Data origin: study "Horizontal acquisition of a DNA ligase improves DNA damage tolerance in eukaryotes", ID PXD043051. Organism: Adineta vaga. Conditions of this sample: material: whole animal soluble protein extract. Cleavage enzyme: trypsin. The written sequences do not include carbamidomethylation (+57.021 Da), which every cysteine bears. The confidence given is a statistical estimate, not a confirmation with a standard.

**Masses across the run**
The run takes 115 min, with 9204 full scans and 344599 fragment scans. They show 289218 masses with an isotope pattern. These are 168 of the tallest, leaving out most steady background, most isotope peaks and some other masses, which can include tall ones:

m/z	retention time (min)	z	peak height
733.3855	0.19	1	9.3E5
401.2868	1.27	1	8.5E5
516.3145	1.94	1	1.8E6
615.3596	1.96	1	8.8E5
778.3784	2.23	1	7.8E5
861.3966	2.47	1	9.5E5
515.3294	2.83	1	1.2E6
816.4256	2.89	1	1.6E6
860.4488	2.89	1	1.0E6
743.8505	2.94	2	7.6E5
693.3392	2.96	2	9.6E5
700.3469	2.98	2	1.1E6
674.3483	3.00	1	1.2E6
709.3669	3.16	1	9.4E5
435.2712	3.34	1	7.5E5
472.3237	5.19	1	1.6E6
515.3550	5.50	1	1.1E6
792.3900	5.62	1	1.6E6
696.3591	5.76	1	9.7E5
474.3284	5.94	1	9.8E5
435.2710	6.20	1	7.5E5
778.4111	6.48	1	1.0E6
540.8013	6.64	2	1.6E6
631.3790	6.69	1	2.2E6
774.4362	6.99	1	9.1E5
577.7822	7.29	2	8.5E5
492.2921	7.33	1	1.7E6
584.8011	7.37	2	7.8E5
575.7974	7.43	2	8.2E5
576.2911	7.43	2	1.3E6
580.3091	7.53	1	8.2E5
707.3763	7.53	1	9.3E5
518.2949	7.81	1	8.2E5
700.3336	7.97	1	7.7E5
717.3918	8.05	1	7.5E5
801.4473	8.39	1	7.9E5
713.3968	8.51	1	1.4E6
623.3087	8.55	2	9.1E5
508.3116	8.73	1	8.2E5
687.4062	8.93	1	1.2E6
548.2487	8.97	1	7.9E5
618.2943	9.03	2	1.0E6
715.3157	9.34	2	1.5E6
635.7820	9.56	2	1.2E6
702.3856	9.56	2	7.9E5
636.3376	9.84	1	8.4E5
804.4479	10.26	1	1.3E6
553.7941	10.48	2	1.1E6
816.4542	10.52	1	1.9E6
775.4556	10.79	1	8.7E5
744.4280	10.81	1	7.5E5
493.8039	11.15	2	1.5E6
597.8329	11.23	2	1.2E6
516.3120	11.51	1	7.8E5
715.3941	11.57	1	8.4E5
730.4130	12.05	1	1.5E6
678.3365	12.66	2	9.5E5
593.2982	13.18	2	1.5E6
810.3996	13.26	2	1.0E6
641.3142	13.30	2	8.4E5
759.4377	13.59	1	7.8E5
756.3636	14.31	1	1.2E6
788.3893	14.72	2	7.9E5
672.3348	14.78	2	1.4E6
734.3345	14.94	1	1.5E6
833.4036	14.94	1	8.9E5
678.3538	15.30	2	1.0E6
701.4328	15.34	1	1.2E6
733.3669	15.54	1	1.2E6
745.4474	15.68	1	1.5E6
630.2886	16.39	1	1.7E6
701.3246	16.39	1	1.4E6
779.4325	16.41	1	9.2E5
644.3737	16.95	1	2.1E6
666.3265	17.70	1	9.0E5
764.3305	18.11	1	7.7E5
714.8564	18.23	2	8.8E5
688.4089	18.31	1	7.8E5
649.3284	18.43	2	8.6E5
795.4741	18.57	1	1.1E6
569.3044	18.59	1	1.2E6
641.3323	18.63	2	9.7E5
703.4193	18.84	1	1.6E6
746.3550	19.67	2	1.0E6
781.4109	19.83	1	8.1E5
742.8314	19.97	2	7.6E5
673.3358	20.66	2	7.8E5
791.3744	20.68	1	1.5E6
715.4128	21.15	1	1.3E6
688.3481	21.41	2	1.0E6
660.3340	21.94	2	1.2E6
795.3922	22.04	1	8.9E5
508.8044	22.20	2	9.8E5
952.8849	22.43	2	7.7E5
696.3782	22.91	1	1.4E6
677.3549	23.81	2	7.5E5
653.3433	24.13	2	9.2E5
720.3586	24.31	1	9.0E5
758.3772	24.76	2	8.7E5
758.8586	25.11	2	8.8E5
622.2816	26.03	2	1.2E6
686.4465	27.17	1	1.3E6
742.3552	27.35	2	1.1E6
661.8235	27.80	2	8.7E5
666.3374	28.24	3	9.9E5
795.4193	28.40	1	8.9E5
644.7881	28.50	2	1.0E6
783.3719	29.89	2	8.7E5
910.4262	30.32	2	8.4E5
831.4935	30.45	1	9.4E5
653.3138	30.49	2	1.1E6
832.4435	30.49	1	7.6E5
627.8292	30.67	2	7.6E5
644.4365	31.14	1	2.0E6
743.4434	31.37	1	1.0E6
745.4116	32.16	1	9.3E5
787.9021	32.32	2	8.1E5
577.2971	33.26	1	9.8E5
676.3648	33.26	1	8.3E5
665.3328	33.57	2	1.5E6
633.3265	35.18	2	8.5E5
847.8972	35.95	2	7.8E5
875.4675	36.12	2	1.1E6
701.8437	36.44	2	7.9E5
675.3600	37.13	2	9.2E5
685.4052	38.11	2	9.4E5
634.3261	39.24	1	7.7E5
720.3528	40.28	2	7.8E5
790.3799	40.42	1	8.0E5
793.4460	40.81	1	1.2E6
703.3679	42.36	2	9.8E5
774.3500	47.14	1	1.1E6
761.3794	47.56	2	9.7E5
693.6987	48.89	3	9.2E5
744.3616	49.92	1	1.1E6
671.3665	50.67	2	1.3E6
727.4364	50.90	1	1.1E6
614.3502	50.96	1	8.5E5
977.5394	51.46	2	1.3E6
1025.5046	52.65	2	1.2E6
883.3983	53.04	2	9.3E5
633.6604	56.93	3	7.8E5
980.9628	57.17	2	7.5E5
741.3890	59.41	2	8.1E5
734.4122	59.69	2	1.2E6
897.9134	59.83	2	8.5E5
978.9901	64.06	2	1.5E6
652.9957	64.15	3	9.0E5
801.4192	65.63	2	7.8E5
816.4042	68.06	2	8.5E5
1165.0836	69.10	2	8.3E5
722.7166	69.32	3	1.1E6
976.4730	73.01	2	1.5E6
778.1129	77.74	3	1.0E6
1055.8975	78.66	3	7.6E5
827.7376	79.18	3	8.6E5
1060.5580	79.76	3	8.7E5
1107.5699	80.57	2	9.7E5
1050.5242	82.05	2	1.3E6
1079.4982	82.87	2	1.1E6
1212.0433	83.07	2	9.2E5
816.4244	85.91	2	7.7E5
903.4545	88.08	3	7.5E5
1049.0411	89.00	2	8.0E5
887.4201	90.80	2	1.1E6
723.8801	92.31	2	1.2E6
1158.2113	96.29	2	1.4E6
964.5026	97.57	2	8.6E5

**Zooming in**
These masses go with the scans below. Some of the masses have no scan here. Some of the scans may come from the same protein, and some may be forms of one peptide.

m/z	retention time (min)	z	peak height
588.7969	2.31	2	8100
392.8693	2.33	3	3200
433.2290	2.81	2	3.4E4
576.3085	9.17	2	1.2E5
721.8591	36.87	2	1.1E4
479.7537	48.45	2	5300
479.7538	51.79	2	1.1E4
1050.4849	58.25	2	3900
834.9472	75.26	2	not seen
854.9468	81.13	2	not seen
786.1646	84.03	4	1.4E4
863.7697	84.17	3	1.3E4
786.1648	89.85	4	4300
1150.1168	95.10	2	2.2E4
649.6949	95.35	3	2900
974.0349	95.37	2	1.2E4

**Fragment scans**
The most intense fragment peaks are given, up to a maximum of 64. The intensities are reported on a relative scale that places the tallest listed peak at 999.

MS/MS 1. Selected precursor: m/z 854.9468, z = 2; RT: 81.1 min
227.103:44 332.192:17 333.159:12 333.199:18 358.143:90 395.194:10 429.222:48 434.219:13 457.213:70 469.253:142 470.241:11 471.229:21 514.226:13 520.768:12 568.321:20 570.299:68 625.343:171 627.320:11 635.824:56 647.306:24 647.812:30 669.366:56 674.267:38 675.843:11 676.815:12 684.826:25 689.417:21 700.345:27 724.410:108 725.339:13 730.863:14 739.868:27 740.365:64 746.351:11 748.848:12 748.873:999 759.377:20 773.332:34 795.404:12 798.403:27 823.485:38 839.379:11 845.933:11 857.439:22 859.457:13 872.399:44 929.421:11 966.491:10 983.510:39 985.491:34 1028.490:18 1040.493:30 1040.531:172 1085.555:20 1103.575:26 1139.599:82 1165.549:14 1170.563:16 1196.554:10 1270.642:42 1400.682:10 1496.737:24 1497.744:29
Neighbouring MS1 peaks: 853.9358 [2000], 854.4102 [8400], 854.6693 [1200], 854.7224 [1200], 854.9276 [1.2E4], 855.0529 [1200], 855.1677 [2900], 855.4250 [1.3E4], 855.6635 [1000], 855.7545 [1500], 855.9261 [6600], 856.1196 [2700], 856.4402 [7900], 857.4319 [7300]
Likeliest peptide: IVPEMVGCVVGVHQGK - firm, 99%
Peak identities:
227.103 44 internal PE
332.192 17 y3
333.159 12 ?
333.199 18 ?
358.143 90 internal PEM
395.194 10 ?
429.222 48 ?
434.219 13 ?
457.213 70 internal VPEM
469.253 142 y4
470.241 11 ?
471.229 21 ?
514.226 13 ?
520.768 12 y10(2+)
568.321 20 y5
570.299 68 b5
625.343 171 y6
627.320 11 ?
635.824 56 y12(2+)
647.306 24 ?
647.812 30 ?
669.366 56 b6
674.267 38 internal PEMVGC
675.843 11 ?
676.815 12 ?
684.826 25 ?
689.417 21 ?
700.345 27 y13(2+)
724.410 108 y7
725.339 13 ?
730.863 14 ?
739.868 27 y14-18(2+)
740.365 64 y14-17(2+)
746.351 11 ?
748.848 12 ?
748.873 999 y14(2+)
759.377 20 ?
773.332 34 ?
795.404 12 ?
798.403 27 y15(2+)
823.485 38 y8
839.379 11 ?
845.933 11 ?
857.439 22 ?
859.457 13 ?
872.399 44 ?
929.421 11 ?
966.491 10 y9-17
983.510 39 y9
985.491 34 b9
1028.490 18 ?
1040.493 30 ?
1040.531 172 y10
1085.555 20 ?
1103.575 26 ?
1139.599 82 y11
1165.549 14 ?
1170.563 16 ?
1196.554 10 ?
1270.642 42 y12
1400.682 10 ?
1496.737 24 y14
1497.744 29 y14 13C

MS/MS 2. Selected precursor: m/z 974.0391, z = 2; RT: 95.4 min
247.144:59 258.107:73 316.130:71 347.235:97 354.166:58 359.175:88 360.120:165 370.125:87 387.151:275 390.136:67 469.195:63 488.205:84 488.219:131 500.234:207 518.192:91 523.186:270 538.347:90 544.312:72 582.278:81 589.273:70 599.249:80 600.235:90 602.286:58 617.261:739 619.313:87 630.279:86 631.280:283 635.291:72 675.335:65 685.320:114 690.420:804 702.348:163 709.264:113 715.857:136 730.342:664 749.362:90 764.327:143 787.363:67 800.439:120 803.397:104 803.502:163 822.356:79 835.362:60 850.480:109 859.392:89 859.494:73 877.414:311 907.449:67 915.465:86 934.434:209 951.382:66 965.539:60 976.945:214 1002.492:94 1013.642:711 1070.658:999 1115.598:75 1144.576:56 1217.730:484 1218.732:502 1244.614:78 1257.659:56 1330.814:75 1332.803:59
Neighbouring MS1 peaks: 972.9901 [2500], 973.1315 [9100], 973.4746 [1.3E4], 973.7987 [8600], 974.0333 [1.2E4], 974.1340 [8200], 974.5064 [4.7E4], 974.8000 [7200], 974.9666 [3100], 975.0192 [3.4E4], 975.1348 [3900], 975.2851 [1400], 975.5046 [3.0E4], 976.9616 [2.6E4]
Likeliest peptide: VMQEEIFGPILPFVTVK - firm, 99%
Peak identities:
247.144 59 internal FV
258.107 73 internal QE
316.130 71 ?
347.235 97 ?
354.166 58 ?
359.175 88 b3
360.120 165 ?
370.125 87 ?
387.151 275 internal QEE
390.136 67 ?
469.195 63 ?
488.205 84 ?
488.219 131 b4
500.234 207 internal QEEI
518.192 91 internal MQEE
523.186 270 ?
538.347 90 ?
544.312 72 internal PFVTV
582.278 81 ?
589.273 70 ?
599.249 80 b5-18
600.235 90 b5-17
602.286 58 ?
617.261 739 b5
619.313 87 ?
630.279 86 ?
631.280 283 ?
635.291 72 ?
675.335 65 ?
685.320 114 ?
690.420 804 y6
702.348 163 a6
709.264 113 ?
715.857 136 ?
730.342 664 b6
749.362 90 ?
764.327 143 ?
787.363 67 ?
800.439 120 ?
803.397 104 ?
803.502 163 y7
822.356 79 ?
835.362 60 ?
850.480 109 ?
859.392 89 ?
859.494 73 ?
877.414 311 b7
907.449 67 ?
915.465 86 ?
934.434 209 b8
951.382 66 ?
965.539 60 ?
976.945 214 ?
1002.492 94 ?
1013.642 711 y9
1070.658 999 y10
1115.598 75 ?
1144.576 56 b10
1217.730 484 y11
1218.732 502 y11 13C
1244.614 78 ?
1257.659 56 b11
1330.814 75 y12
1332.803 59 ?

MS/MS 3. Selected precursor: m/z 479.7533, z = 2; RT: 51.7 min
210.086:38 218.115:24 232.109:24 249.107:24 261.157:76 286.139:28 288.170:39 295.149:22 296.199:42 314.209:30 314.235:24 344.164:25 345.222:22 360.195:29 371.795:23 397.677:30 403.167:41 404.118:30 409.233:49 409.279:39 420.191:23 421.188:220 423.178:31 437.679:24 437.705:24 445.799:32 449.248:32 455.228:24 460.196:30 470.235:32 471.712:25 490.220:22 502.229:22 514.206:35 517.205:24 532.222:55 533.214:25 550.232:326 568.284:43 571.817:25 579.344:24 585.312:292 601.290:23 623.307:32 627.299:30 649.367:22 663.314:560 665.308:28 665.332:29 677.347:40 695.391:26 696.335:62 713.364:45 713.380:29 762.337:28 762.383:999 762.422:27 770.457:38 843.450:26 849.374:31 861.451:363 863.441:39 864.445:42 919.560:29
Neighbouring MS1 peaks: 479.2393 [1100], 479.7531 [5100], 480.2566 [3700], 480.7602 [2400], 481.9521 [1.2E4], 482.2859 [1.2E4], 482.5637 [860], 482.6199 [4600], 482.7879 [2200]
Likeliest peptide: PVVLECGGK - firm, 99%
Peak identities:
210.086 38 ?
218.115 24 ?
232.109 24 ?
249.107 24 ?
261.157 76 y3
286.139 28 ?
288.170 39 ?
295.149 22 ?
296.199 42 b3
314.209 30 ?
314.235 24 ?
344.164 25 ?
345.222 22 ?
360.195 29 ?
371.795 23 ?
397.677 30 ?
403.167 41 internal LEC
404.118 30 ?
409.233 49 ?
409.279 39 b4
420.191 23 ?
421.188 220 y4
423.178 31 ?
437.679 24 ?
437.705 24 ?
445.799 32 ?
449.248 32 ?
455.228 24 ?
460.196 30 ?
470.235 32 ?
471.712 25 ?
490.220 22 ?
502.229 22 ?
514.206 35 ?
517.205 24 ?
532.222 55 y5-18
533.214 25 ?
550.232 326 y5
568.284 43 ?
571.817 25 ?
579.344 24 ?
585.312 292 ?
601.290 23 ?
623.307 32 ?
627.299 30 ?
649.367 22 ?
663.314 560 y6
665.308 28 ?
665.332 29 ?
677.347 40 ?
695.391 26 ?
696.335 62 ?
713.364 45 ?
713.380 29 ?
762.337 28 ?
762.383 999 y7
762.422 27 ?
770.457 38 ?
843.450 26 y8-18
849.374 31 ?
861.451 363 y8
863.441 39 ?
864.445 42 ?
919.560 29 ?

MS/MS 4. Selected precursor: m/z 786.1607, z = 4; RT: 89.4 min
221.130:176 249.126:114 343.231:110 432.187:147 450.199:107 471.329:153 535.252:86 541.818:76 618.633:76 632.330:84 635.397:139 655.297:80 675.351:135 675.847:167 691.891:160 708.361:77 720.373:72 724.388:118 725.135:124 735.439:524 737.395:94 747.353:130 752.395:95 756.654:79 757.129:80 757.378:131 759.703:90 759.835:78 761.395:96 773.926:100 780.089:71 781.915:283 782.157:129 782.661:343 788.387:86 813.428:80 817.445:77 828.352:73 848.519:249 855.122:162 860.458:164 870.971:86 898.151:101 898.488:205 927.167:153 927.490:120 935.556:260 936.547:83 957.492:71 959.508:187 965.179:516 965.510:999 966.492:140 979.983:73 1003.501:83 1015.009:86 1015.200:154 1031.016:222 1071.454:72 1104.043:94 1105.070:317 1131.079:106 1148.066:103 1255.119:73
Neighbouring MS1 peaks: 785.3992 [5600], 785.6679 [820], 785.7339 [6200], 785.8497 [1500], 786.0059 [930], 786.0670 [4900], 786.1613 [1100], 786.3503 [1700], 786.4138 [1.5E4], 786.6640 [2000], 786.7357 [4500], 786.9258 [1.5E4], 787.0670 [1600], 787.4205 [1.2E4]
Likeliest peptide: TFNSVE[Methyl]IKPEMIGHYLGEFSITYKPVK - speculative, 30% or TFNSVEIK[Methyl]PEMIGHYLGEFSITYKPVK - speculative, 5% or something unlisted - fair, 65%
These differ only in where the modification sits.
Peak identities for the leading candidate:
221.130 176 a2
249.126 114 b2
343.231 110 y3
432.187 147 b4-18
450.199 107 b4
471.329 153 y4
535.252 86 ?
541.818 76 y9(2+)
618.633 76 ?
632.330 84 ?
635.397 139 ?
655.297 80 ?
675.351 135 ?
675.847 167 ?
691.891 160 ?
708.361 77 ?
720.373 72 ?
724.388 118 ?
725.135 124 ?
735.439 524 y6
737.395 94 ?
747.353 130 ?
752.395 95 ?
756.654 79 ?
757.129 80 ?
757.378 131 ?
759.703 90 ?
759.835 78 ?
761.395 96 ?
773.926 100 ?
780.089 71 ?
781.915 283 precursor-17(4+)
782.157 129 ?
782.661 343 ?
788.387 86 b7-17
813.428 80 ?
817.445 77 y21(3+)
828.352 73 ?
848.519 249 y7
855.122 162 ?
860.458 164 ?
870.971 86 ?
898.151 101 y23(3+)
898.488 205 y23(3+) 13C
927.167 153 y24(3+)
927.490 120 ?
935.556 260 y8
936.547 83 ?
957.492 71 ?
959.508 187 ?
965.179 516 y25(3+)
965.510 999 y25(3+) 13C
966.492 140 ?
979.983 73 ?
1003.501 83 ?
1015.009 86 ?
1015.200 154 ?
1031.016 222 ?
1071.454 72 ?
1104.043 94 b19(2+)
1105.070 317 y19(2+)
1131.079 106 ?
1148.066 103 ?
1255.119 73 ?

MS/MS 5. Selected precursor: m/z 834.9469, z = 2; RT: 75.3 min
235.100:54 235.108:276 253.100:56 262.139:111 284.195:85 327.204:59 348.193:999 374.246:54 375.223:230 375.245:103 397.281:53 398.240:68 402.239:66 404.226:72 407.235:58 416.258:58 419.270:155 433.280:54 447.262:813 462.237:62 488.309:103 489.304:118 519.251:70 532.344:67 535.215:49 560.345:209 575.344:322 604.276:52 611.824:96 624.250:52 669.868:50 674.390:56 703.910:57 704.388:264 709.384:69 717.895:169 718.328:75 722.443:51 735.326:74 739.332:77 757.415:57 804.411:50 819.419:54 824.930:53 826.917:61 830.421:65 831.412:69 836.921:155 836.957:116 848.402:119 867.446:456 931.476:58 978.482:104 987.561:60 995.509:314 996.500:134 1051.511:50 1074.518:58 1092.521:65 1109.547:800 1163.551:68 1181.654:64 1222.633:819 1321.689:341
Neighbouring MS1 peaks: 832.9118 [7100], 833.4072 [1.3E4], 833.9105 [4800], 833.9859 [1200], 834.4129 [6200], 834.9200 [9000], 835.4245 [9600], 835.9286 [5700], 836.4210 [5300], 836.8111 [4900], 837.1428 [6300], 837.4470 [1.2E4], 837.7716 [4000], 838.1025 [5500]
Likeliest peptide: AYLVINQYESILDK - firm, 99%
Peak identities:
235.100 54 ?
235.108 276 b2
253.100 56 ?
262.139 111 y2
284.195 85 ?
327.204 59 internal VIN
348.193 999 b3
374.246 54 ?
375.223 230 y3
375.245 103 ?
397.281 53 ?
398.240 68 ?
402.239 66 ?
404.226 72 ?
407.235 58 ?
416.258 58 ?
419.270 155 ?
433.280 54 ?
447.262 813 b4
462.237 62 ?
488.309 103 y4
489.304 118 internal YLVI
519.251 70 ?
532.344 67 ?
535.215 49 internal NQYE
560.345 209 b5
575.344 322 y5
604.276 52 ?
611.824 96 y10(2+)
624.250 52 ?
669.868 50 ?
674.390 56 b6
703.910 57 ?
704.388 264 y6
709.384 69 y12-17(2+)
717.895 169 y12(2+)
718.328 75 ?
722.443 51 ?
735.326 74 ?
739.332 77 ?
757.415 57 ?
804.411 50 ?
819.419 54 ?
824.930 53 ?
826.917 61 ?
830.421 65 ?
831.412 69 ?
836.921 155 ?
836.957 116 ?
848.402 119 ?
867.446 456 y7
931.476 58 ?
978.482 104 y8-17
987.561 60 ?
995.509 314 y8
996.500 134 ?
1051.511 50 ?
1074.518 58 ?
1092.521 65 y9-17
1109.547 800 y9
1163.551 68 ?
1181.654 64 ?
1222.633 819 y10
1321.689 341 y11

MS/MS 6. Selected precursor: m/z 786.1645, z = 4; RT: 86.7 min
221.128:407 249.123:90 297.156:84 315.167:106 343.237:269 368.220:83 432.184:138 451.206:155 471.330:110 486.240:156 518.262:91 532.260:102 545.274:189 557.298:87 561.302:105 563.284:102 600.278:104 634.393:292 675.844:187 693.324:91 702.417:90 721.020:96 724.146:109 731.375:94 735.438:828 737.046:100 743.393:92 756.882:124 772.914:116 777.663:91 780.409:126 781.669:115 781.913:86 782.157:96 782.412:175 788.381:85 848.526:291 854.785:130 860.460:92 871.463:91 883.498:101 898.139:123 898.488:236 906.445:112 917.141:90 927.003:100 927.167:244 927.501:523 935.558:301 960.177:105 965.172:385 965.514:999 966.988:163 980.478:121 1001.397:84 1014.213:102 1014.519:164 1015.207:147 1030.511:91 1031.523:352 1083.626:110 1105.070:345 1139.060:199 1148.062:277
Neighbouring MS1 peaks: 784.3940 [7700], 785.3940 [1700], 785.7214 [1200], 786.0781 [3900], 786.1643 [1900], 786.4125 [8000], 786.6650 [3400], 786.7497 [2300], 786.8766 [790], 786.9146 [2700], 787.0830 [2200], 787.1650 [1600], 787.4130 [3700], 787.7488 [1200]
Likeliest peptide: no confident match

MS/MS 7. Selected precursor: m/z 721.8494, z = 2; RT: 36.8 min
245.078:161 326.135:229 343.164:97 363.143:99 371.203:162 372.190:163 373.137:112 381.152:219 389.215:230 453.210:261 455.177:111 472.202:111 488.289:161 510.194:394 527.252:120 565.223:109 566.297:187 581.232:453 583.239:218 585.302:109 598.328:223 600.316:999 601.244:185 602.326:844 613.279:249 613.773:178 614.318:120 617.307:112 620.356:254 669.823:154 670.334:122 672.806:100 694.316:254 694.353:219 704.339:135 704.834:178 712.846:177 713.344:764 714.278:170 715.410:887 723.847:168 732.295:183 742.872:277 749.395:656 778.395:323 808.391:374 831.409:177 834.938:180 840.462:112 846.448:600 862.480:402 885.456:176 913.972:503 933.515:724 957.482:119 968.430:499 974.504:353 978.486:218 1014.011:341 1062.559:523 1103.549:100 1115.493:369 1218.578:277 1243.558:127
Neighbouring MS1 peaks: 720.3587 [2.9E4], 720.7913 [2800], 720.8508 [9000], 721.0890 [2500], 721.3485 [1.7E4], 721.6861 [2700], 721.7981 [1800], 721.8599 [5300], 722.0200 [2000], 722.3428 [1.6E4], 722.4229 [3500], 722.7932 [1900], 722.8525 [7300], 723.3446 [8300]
Likeliest peptide: NEHEAIEFINAR - good, 90%
Peak identities:
245.078 161 ?
326.135 229 ?
343.164 97 ?
363.143 99 b3-18
371.203 162 ?
372.190 163 ?
373.137 112 ?
381.152 219 b3
389.215 230 ?
453.210 261 ?
455.177 111 ?
472.202 111 ?
488.289 161 ?
510.194 394 b4
527.252 120 ?
565.223 109 ?
566.297 187 ?
581.232 453 b5
583.239 218 ?
585.302 109 ?
598.328 223 ?
600.316 999 y10(2+)
601.244 185 ?
602.326 844 ?
613.279 249 ?
613.773 178 ?
614.318 120 ?
617.307 112 ?
620.356 254 y5
669.823 154 ?
670.334 122 ?
672.806 100 ?
694.316 254 b6
694.353 219 ?
704.339 135 ?
704.834 178 ?
712.846 177 precursor-18(2+)
713.344 764 precursor-17(2+)
714.278 170 ?
715.410 887 ?
723.847 168 ?
732.295 183 ?
742.872 277 ?
749.395 656 y6
778.395 323 ?
808.391 374 ?
831.409 177 ?
834.938 180 ?
840.462 112 ?
846.448 600 ?
862.480 402 y7
885.456 176 ?
913.972 503 ?
933.515 724 y8
957.482 119 ?
968.430 499 ?
974.504 353 ?
978.486 218 ?
1014.011 341 ?
1062.559 523 y9
1103.549 100 ?
1115.493 369 ?
1218.578 277 ?
1243.558 127 ?

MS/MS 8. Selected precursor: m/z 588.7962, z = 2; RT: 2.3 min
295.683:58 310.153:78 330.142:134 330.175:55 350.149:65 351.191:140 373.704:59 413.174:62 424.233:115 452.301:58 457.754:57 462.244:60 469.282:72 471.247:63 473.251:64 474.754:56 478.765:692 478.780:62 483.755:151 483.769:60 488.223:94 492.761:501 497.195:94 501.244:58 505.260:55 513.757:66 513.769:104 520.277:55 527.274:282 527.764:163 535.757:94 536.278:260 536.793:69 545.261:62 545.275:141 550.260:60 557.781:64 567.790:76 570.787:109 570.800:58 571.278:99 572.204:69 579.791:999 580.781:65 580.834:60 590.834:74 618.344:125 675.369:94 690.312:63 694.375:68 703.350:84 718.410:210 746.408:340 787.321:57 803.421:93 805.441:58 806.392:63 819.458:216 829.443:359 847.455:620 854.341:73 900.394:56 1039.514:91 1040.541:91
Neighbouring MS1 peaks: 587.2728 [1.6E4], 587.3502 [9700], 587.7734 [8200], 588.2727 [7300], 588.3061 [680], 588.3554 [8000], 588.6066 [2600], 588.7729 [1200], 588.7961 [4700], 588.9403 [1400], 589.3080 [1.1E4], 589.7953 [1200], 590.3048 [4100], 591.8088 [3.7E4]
Likeliest peptide: HGRPGIGATHSS - firm, 99%
Peak identities:
295.683 58 ?
310.153 78 internal ATH
330.142 134 y3
330.175 55 ?
350.149 65 ?
351.191 140 b3
373.704 59 b8(2+)
413.174 62 y4-18
424.233 115 b9(2+)
452.301 58 ?
457.754 57 ?
462.244 60 ?
469.282 72 ?
471.247 63 ?
473.251 64 ?
474.754 56 ?
478.765 692 ?
478.780 62 ?
483.755 151 b10-18(2+)
483.769 60 ?
488.223 94 ?
492.761 501 b10(2+)
497.195 94 ?
501.244 58 ?
505.260 55 b5
513.757 66 ?
513.769 104 ?
520.277 55 y11(2+)
527.274 282 b11-18(2+)
527.764 163 b11-17(2+)
535.757 94 ?
536.278 260 b11(2+)
536.793 69 ?
545.261 62 ?
545.275 141 ?
550.260 60 ?
557.781 64 ?
567.790 76 ?
570.787 109 ?
570.800 58 ?
571.278 99 ?
572.204 69 ?
579.791 999 precursor-18(2+)
580.781 65 ?
580.834 60 ?
590.834 74 ?
618.344 125 b6
675.369 94 b7
690.312 63 ?
694.375 68 ?
703.350 84 ?
718.410 210 a8
746.408 340 b8
787.321 57 ?
803.421 93 ?
805.441 58 ?
806.392 63 ?
819.458 216 a9
829.443 359 b9-18
847.455 620 b9
854.341 73 ?
900.394 56 ?
1039.514 91 y11
1040.541 91 ?

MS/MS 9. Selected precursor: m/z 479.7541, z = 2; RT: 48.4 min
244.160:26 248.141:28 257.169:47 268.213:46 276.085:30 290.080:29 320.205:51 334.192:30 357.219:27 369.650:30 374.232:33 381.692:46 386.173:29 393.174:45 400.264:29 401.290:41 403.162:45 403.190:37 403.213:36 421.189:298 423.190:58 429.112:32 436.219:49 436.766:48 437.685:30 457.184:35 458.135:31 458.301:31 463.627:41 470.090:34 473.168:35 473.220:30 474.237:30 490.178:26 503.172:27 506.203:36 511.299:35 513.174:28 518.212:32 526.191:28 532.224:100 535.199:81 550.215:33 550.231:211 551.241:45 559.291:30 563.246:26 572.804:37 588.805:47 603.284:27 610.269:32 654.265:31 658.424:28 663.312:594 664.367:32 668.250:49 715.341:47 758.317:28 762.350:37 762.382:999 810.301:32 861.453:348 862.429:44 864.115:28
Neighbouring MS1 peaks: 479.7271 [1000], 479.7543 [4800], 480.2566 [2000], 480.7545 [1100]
The same precursor as scan 3, but 3 min earlier. Shared peaks include scan 3's y4, y5, y6, y7 and y8.
Likeliest peptide: PVVLECGGK - firm, 99%
Peak identities:
244.160 26 ?
248.141 28 ?
257.169 47 ?
268.213 46 ?
276.085 30 ?
290.080 29 internal EC
320.205 51 ?
334.192 30 ?
357.219 27 ?
369.650 30 ?
374.232 33 ?
381.692 46 y7(2+)
386.173 29 ?
393.174 45 ?
400.264 29 ?
401.290 41 ?
403.162 45 ?
403.190 37 ?
403.213 36 ?
421.189 298 y4
423.190 58 ?
429.112 32 ?
436.219 49 ?
436.766 48 ?
437.685 30 ?
457.184 35 ?
458.135 31 ?
458.301 31 ?
463.627 41 ?
470.090 34 ?
473.168 35 ?
473.220 30 ?
474.237 30 ?
490.178 26 ?
503.172 27 ?
506.203 36 ?
511.299 35 ?
513.174 28 ?
518.212 32 ?
526.191 28 ?
532.224 100 y5-18
535.199 81 ?
550.215 33 ?
550.231 211 y5
551.241 45 ?
559.291 30 ?
563.246 26 ?
572.804 37 ?
588.805 47 ?
603.284 27 ?
610.269 32 ?
654.265 31 ?
658.424 28 ?
663.312 594 y6
664.367 32 ?
668.250 49 ?
715.341 47 ?
758.317 28 ?
762.350 37 ?
762.382 999 y7
810.301 32 ?
861.453 348 y8
862.429 44 ?
864.115 28 ?

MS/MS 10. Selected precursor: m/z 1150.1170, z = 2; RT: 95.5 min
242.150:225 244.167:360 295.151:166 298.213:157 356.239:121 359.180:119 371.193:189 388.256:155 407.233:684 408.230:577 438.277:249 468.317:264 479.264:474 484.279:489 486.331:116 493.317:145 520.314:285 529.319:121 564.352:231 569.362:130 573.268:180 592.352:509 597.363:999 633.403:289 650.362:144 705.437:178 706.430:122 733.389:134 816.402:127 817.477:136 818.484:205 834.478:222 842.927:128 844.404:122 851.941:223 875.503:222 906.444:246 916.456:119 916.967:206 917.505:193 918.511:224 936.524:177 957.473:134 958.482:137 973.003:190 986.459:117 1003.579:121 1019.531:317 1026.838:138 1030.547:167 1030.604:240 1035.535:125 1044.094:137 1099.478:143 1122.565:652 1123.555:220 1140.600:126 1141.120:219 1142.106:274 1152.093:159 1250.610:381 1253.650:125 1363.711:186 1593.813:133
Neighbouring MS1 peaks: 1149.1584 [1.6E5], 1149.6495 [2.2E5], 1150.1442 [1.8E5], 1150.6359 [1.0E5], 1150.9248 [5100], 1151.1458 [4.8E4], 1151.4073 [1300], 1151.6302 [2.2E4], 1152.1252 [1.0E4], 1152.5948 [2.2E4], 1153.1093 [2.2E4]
Likeliest peptide: no peptide assigned
Part of the spectrum fits: IALFFIETLQSCGGQIIYPK [z=2] - y2 244.167, b3 298.213, y4 520.314, b5 592.352, b6 705.437, b7 834.478, y8 875.503, y9 1035.535, y10 1122.565, y12 1363.711

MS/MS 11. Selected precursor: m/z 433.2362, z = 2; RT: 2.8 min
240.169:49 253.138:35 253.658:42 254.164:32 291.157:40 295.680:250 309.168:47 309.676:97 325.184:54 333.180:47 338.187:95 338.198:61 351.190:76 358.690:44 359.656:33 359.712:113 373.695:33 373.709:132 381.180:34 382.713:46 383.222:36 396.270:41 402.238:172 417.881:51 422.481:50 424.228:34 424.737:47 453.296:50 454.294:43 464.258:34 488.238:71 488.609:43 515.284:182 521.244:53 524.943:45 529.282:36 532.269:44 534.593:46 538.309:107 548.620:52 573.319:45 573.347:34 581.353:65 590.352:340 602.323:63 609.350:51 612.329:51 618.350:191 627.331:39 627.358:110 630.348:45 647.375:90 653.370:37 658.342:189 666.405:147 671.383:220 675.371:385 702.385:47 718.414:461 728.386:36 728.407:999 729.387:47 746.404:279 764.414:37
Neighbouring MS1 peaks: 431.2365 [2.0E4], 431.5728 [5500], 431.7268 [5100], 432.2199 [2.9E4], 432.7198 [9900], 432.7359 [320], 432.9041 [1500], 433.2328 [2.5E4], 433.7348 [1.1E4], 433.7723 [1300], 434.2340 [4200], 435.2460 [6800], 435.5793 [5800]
Compared with scan 8, this peptide measures about 311.12 Da lighter. Shared peaks include scan 8's b3, b6, b7, b8 and b8(2+). Moved by the same mass: that scan's y11 to 728.407 (y8 here).
Likeliest peptide: HGRPGIGAT - firm, 99%
Peak identities:
240.169 49 ?
253.138 35 b5(2+)
253.658 42 ?
254.164 32 internal RP
291.157 40 ?
295.680 250 ?
309.168 47 ?
309.676 97 b6(2+)
325.184 54 ?
333.180 47 b3-18
338.187 95 b7(2+)
338.198 61 ?
351.190 76 b3
358.690 44 ?
359.656 33 ?
359.712 113 ?
373.695 33 ?
373.709 132 b8(2+)
381.180 34 ?
382.713 46 ?
383.222 36 ?
396.270 41 ?
402.238 172 ?
417.881 51 ?
422.481 50 ?
424.228 34 precursor-18(2+)
424.737 47 ?
453.296 50 ?
454.294 43 ?
464.258 34 ?
488.238 71 b5-17
488.609 43 ?
515.284 182 y6
521.244 53 ?
524.943 45 ?
529.282 36 ?
532.269 44 ?
534.593 46 ?
538.309 107 ?
548.620 52 ?
573.319 45 ?
573.347 34 ?
581.353 65 ?
590.352 340 a6
602.323 63 ?
609.350 51 ?
612.329 51 ?
618.350 191 b6
627.331 39 ?
627.358 110 ?
630.348 45 ?
647.375 90 a7
653.370 37 y7-18
658.342 189 b7-17
666.405 147 ?
671.383 220 y7
675.371 385 b7
702.385 47 ?
718.414 461 a8
728.386 36 b8-18
728.407 999 y8
729.387 47 b8-17
746.404 279 b8
764.414 37 ?

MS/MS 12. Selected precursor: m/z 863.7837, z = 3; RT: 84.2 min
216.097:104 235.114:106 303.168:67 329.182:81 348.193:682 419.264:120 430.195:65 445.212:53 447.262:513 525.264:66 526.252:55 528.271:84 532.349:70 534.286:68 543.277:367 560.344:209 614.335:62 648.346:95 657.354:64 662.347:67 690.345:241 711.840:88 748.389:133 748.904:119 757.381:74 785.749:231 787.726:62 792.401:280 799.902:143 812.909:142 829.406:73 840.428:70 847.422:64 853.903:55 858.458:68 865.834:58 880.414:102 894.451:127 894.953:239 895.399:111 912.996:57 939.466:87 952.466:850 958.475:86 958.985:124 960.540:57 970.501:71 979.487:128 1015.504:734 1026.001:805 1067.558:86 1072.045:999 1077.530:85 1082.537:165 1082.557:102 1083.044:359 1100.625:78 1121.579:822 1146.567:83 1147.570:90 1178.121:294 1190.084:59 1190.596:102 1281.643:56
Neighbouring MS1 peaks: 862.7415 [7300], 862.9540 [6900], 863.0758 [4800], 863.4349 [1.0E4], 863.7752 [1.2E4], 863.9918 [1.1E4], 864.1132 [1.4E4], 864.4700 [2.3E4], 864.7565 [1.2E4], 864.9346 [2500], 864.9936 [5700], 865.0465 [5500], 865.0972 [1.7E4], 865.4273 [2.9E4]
Relative to scan 5, the neutral mass is about 920.45 Da heavier. The peaks in common include that scan's b3, b4 and b5. Shifted by that mass, divided by the ion's charge: scan 5's y10(2+) to 1072.045 (y17(2+) here), y12(2+) to 1178.121 (y19(2+) here).
Likeliest peptide: AYLVINQYESILDKFPYQQTR - firm, 99%
Peak identities:
216.097 104 ?
235.114 106 ?
303.168 67 ?
329.182 81 ?
348.193 682 b3
419.264 120 a4
430.195 65 ?
445.212 53 ?
447.262 513 b4
525.264 66 ?
526.252 55 ?
528.271 84 ?
532.349 70 a5
534.286 68 y8(2+)
543.277 367 ?
560.344 209 b5
614.335 62 ?
648.346 95 y10(2+)
657.354 64 b6-17
662.347 67 ?
690.345 241 ?
711.840 88 ?
748.389 133 y12(2+)
748.904 119 ?
757.381 74 ?
785.749 231 y19(3+)
787.726 62 ?
792.401 280 y6
799.902 143 ?
812.909 142 y13(2+)
829.406 73 ?
840.428 70 ?
847.422 64 ?
853.903 55 ?
858.458 68 ?
865.834 58 ?
880.414 102 ?
894.451 127 y14(2+)
894.953 239 y14(2+) 13C
895.399 111 ?
912.996 57 ?
939.466 87 y7
952.466 850 ?
958.475 86 y15(2+)
958.985 124 y15(2+) 13C
960.540 57 ?
970.501 71 ?
979.487 128 ?
1015.504 734 y16(2+)
1026.001 805 ?
1067.558 86 y8
1072.045 999 y17(2+)
1077.530 85 b9-17
1082.537 165 ?
1082.557 102 ?
1083.044 359 ?
1100.625 78 ?
1121.579 822 y18(2+)
1146.567 83 ?
1147.570 90 ?
1178.121 294 y19(2+)
1190.084 59 ?
1190.596 102 ?
1281.643 56 ?

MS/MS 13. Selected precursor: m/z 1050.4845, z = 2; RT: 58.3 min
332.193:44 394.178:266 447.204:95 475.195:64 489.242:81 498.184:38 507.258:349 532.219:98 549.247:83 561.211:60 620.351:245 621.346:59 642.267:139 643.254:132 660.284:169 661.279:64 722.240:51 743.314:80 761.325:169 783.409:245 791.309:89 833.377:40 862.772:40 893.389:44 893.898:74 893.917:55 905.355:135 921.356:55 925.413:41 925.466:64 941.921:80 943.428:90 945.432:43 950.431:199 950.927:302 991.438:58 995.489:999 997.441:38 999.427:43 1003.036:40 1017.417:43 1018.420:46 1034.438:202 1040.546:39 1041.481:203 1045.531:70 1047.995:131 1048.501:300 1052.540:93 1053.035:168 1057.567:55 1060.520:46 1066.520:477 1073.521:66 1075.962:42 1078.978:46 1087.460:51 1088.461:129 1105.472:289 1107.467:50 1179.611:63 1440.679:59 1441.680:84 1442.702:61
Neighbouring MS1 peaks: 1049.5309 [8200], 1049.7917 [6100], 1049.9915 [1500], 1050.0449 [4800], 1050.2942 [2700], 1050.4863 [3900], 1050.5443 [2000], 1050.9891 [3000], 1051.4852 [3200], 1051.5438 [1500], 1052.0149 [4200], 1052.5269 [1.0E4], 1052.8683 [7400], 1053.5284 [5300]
Likeliest peptide: TVNCGQTCLAPDYLLCSK - firm, 99%
Peak identities:
332.193 44 ?
394.178 266 y3
447.204 95 a4
475.195 64 b4
489.242 81 y4-18
498.184 38 ?
507.258 349 y4
532.219 98 b5
549.247 83 ?
561.211 60 ?
620.351 245 y5
621.346 59 ?
642.267 139 b6-18
643.254 132 b6-17
660.284 169 b6
661.279 64 ?
722.240 51 ?
743.314 80 b7-18
761.325 169 b7
783.409 245 y6
791.309 89 ?
833.377 40 ?
862.772 40 ?
893.389 44 y15(2+)
893.898 74 y15(2+) 13C
893.917 55 ?
905.355 135 ?
921.356 55 b8
925.413 41 ?
925.466 64 ?
941.921 80 y16-17(2+)
943.428 90 ?
945.432 43 ?
950.431 199 y16(2+)
950.927 302 y16(2+) 13C
991.438 58 y17-17(2+)
995.489 999 y8
997.441 38 ?
999.427 43 ?
1003.036 40 ?
1017.417 43 b9-17
1018.420 46 b9-17 13C
1034.438 202 b9
1040.546 39 ?
1041.481 203 precursor-18(2+)
1045.531 70 ?
1047.995 131 ?
1048.501 300 y9-18
1052.540 93 ?
1053.035 168 ?
1057.567 55 ?
1060.520 46 ?
1066.520 477 y9
1073.521 66 ?
1075.962 42 ?
1078.978 46 ?
1087.460 51 b10-18
1088.461 129 b10-17
1105.472 289 b10
1107.467 50 ?
1179.611 63 y10
1440.679 59 y12
1441.680 84 y12 13C
1442.702 61 ?

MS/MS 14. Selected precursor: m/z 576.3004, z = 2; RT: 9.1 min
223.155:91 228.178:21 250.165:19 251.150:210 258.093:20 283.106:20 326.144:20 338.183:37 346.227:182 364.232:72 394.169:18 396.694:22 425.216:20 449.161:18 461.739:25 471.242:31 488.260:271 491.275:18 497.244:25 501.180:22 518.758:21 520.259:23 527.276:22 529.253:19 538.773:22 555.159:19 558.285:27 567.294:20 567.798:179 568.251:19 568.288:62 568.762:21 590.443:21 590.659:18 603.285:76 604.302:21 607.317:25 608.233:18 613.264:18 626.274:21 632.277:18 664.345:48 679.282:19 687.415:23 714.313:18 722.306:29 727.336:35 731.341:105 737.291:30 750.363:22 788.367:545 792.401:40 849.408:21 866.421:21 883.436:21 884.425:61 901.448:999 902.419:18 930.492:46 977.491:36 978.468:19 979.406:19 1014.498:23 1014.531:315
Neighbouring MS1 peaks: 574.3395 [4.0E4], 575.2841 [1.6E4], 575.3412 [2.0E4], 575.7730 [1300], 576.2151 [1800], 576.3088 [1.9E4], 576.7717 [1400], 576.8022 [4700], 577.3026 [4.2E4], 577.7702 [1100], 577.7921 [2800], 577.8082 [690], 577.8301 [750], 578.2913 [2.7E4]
Likeliest peptide: HLLGQDGAGQR - firm, 99%
Peak identities:
223.155 91 a2
228.178 21 ?
250.165 19 ?
251.150 210 b2
258.093 20 ?
283.106 20 ?
326.144 20 ?
338.183 37 ?
346.227 182 b3-18
364.232 72 b3
394.169 18 ?
396.694 22 ?
425.216 20 b9(2+)
449.161 18 ?
461.739 25 ?
471.242 31 ?
488.260 271 y5
491.275 18 ?
497.244 25 ?
501.180 22 ?
518.758 21 ?
520.259 23 ?
527.276 22 ?
529.253 19 ?
538.773 22 ?
555.159 19 ?
558.285 27 ?
567.294 20 precursor-18(2+)
567.798 179 ?
568.251 19 ?
568.288 62 ?
568.762 21 ?
590.443 21 ?
590.659 18 ?
603.285 76 y6
604.302 21 ?
607.317 25 ?
608.233 18 ?
613.264 18 ?
626.274 21 ?
632.277 18 ?
664.345 48 b6
679.282 19 ?
687.415 23 ?
714.313 18 y7-17
722.306 29 ?
727.336 35 ?
731.341 105 y7
737.291 30 ?
750.363 22 ?
788.367 545 y8
792.401 40 b8
849.408 21 b9
866.421 21 ?
883.436 21 y9-18
884.425 61 y9-17
901.448 999 y9
902.419 18 ?
930.492 46 ?
977.491 36 b10
978.468 19 ?
979.406 19 ?
1014.498 23 ?
1014.531 315 y10

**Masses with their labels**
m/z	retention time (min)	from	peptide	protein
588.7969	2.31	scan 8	HGRPGIGATHSS	Guanine nucleotide-binding protein subunit alpha (A0A814CHG9)
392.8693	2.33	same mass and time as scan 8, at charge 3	HGRPGIGATHSS	Guanine nucleotide-binding protein subunit alpha (A0A814CHG9)
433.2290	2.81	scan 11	HGRPGIGAT	Guanine nucleotide-binding protein subunit alpha (A0A814CHG9)
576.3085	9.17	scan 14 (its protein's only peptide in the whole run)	HLLGQDGAGQR	Transposase Tc1-like domain-containing protein (A0A814PRH3) (rests on one peptide)
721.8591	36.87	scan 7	NEHEAIEFINAR	Aldehyde dehydrogenase (A0A814SI11)
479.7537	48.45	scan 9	PVVLECGGK	Aldehyde dehydrogenase (A0A814SI11)
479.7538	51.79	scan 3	PVVLECGGK	Aldehyde dehydrogenase (A0A814SI11)
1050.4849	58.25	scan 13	TVNCGQTCLAPDYLLCSK	Aldehyde dehydrogenase (A0A814SI11)
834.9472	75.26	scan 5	AYLVINQYESILDK	Methyltransferase type 11 domain-containing protein (A0A815ITB4)
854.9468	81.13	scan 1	IVPEMVGCVVGVHQGK	Guanine nucleotide-binding protein subunit alpha (A0A814CHG9)
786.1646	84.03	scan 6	not assigned	-
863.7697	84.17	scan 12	AYLVINQYESILDKFPYQQTR	Methyltransferase type 11 domain-containing protein (A0A815ITB4)
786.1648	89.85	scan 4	TFNSVE[Methyl]IKPEMIGHYLGEFSITYKPVK (only a guess)	Guanine nucleotide-binding protein subunit alpha (A0A814CHG9), if the peptide is right
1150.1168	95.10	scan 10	not assigned	-
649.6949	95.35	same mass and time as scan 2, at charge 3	VMQEEIFGPILPFVTVK	a variant or close relative of Aldehyde dehydrogenase (A0A814SI11)
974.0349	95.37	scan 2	VMQEEIFGPILPFVTVK	a variant or close relative of Aldehyde dehydrogenase (A0A814SI11)

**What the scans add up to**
- Scans 1, 8 and 11: 3 peptides of Guanine nucleotide-binding protein subunit alpha (IZO911_LOCUS14429, A0A814CHG9, Adineta steineri). These scans cover residues 450-465 and 493-504 of its 510 residues. Scan 4 may belong here too.
- Scans 2, 3, 7, 9 and 13: 4 peptides of Aldehyde dehydrogenase (EDS130_LOCUS17402, A0A814SI11, Adineta ricciae) or of its close relatives.
- Scans 5 and 12: 2 peptides of Methyltransferase type 11 domain-containing protein (EDS130_LOCUS33977, A0A815ITB4, Adineta ricciae). These scans cover residues 177-197 of its 282 residues.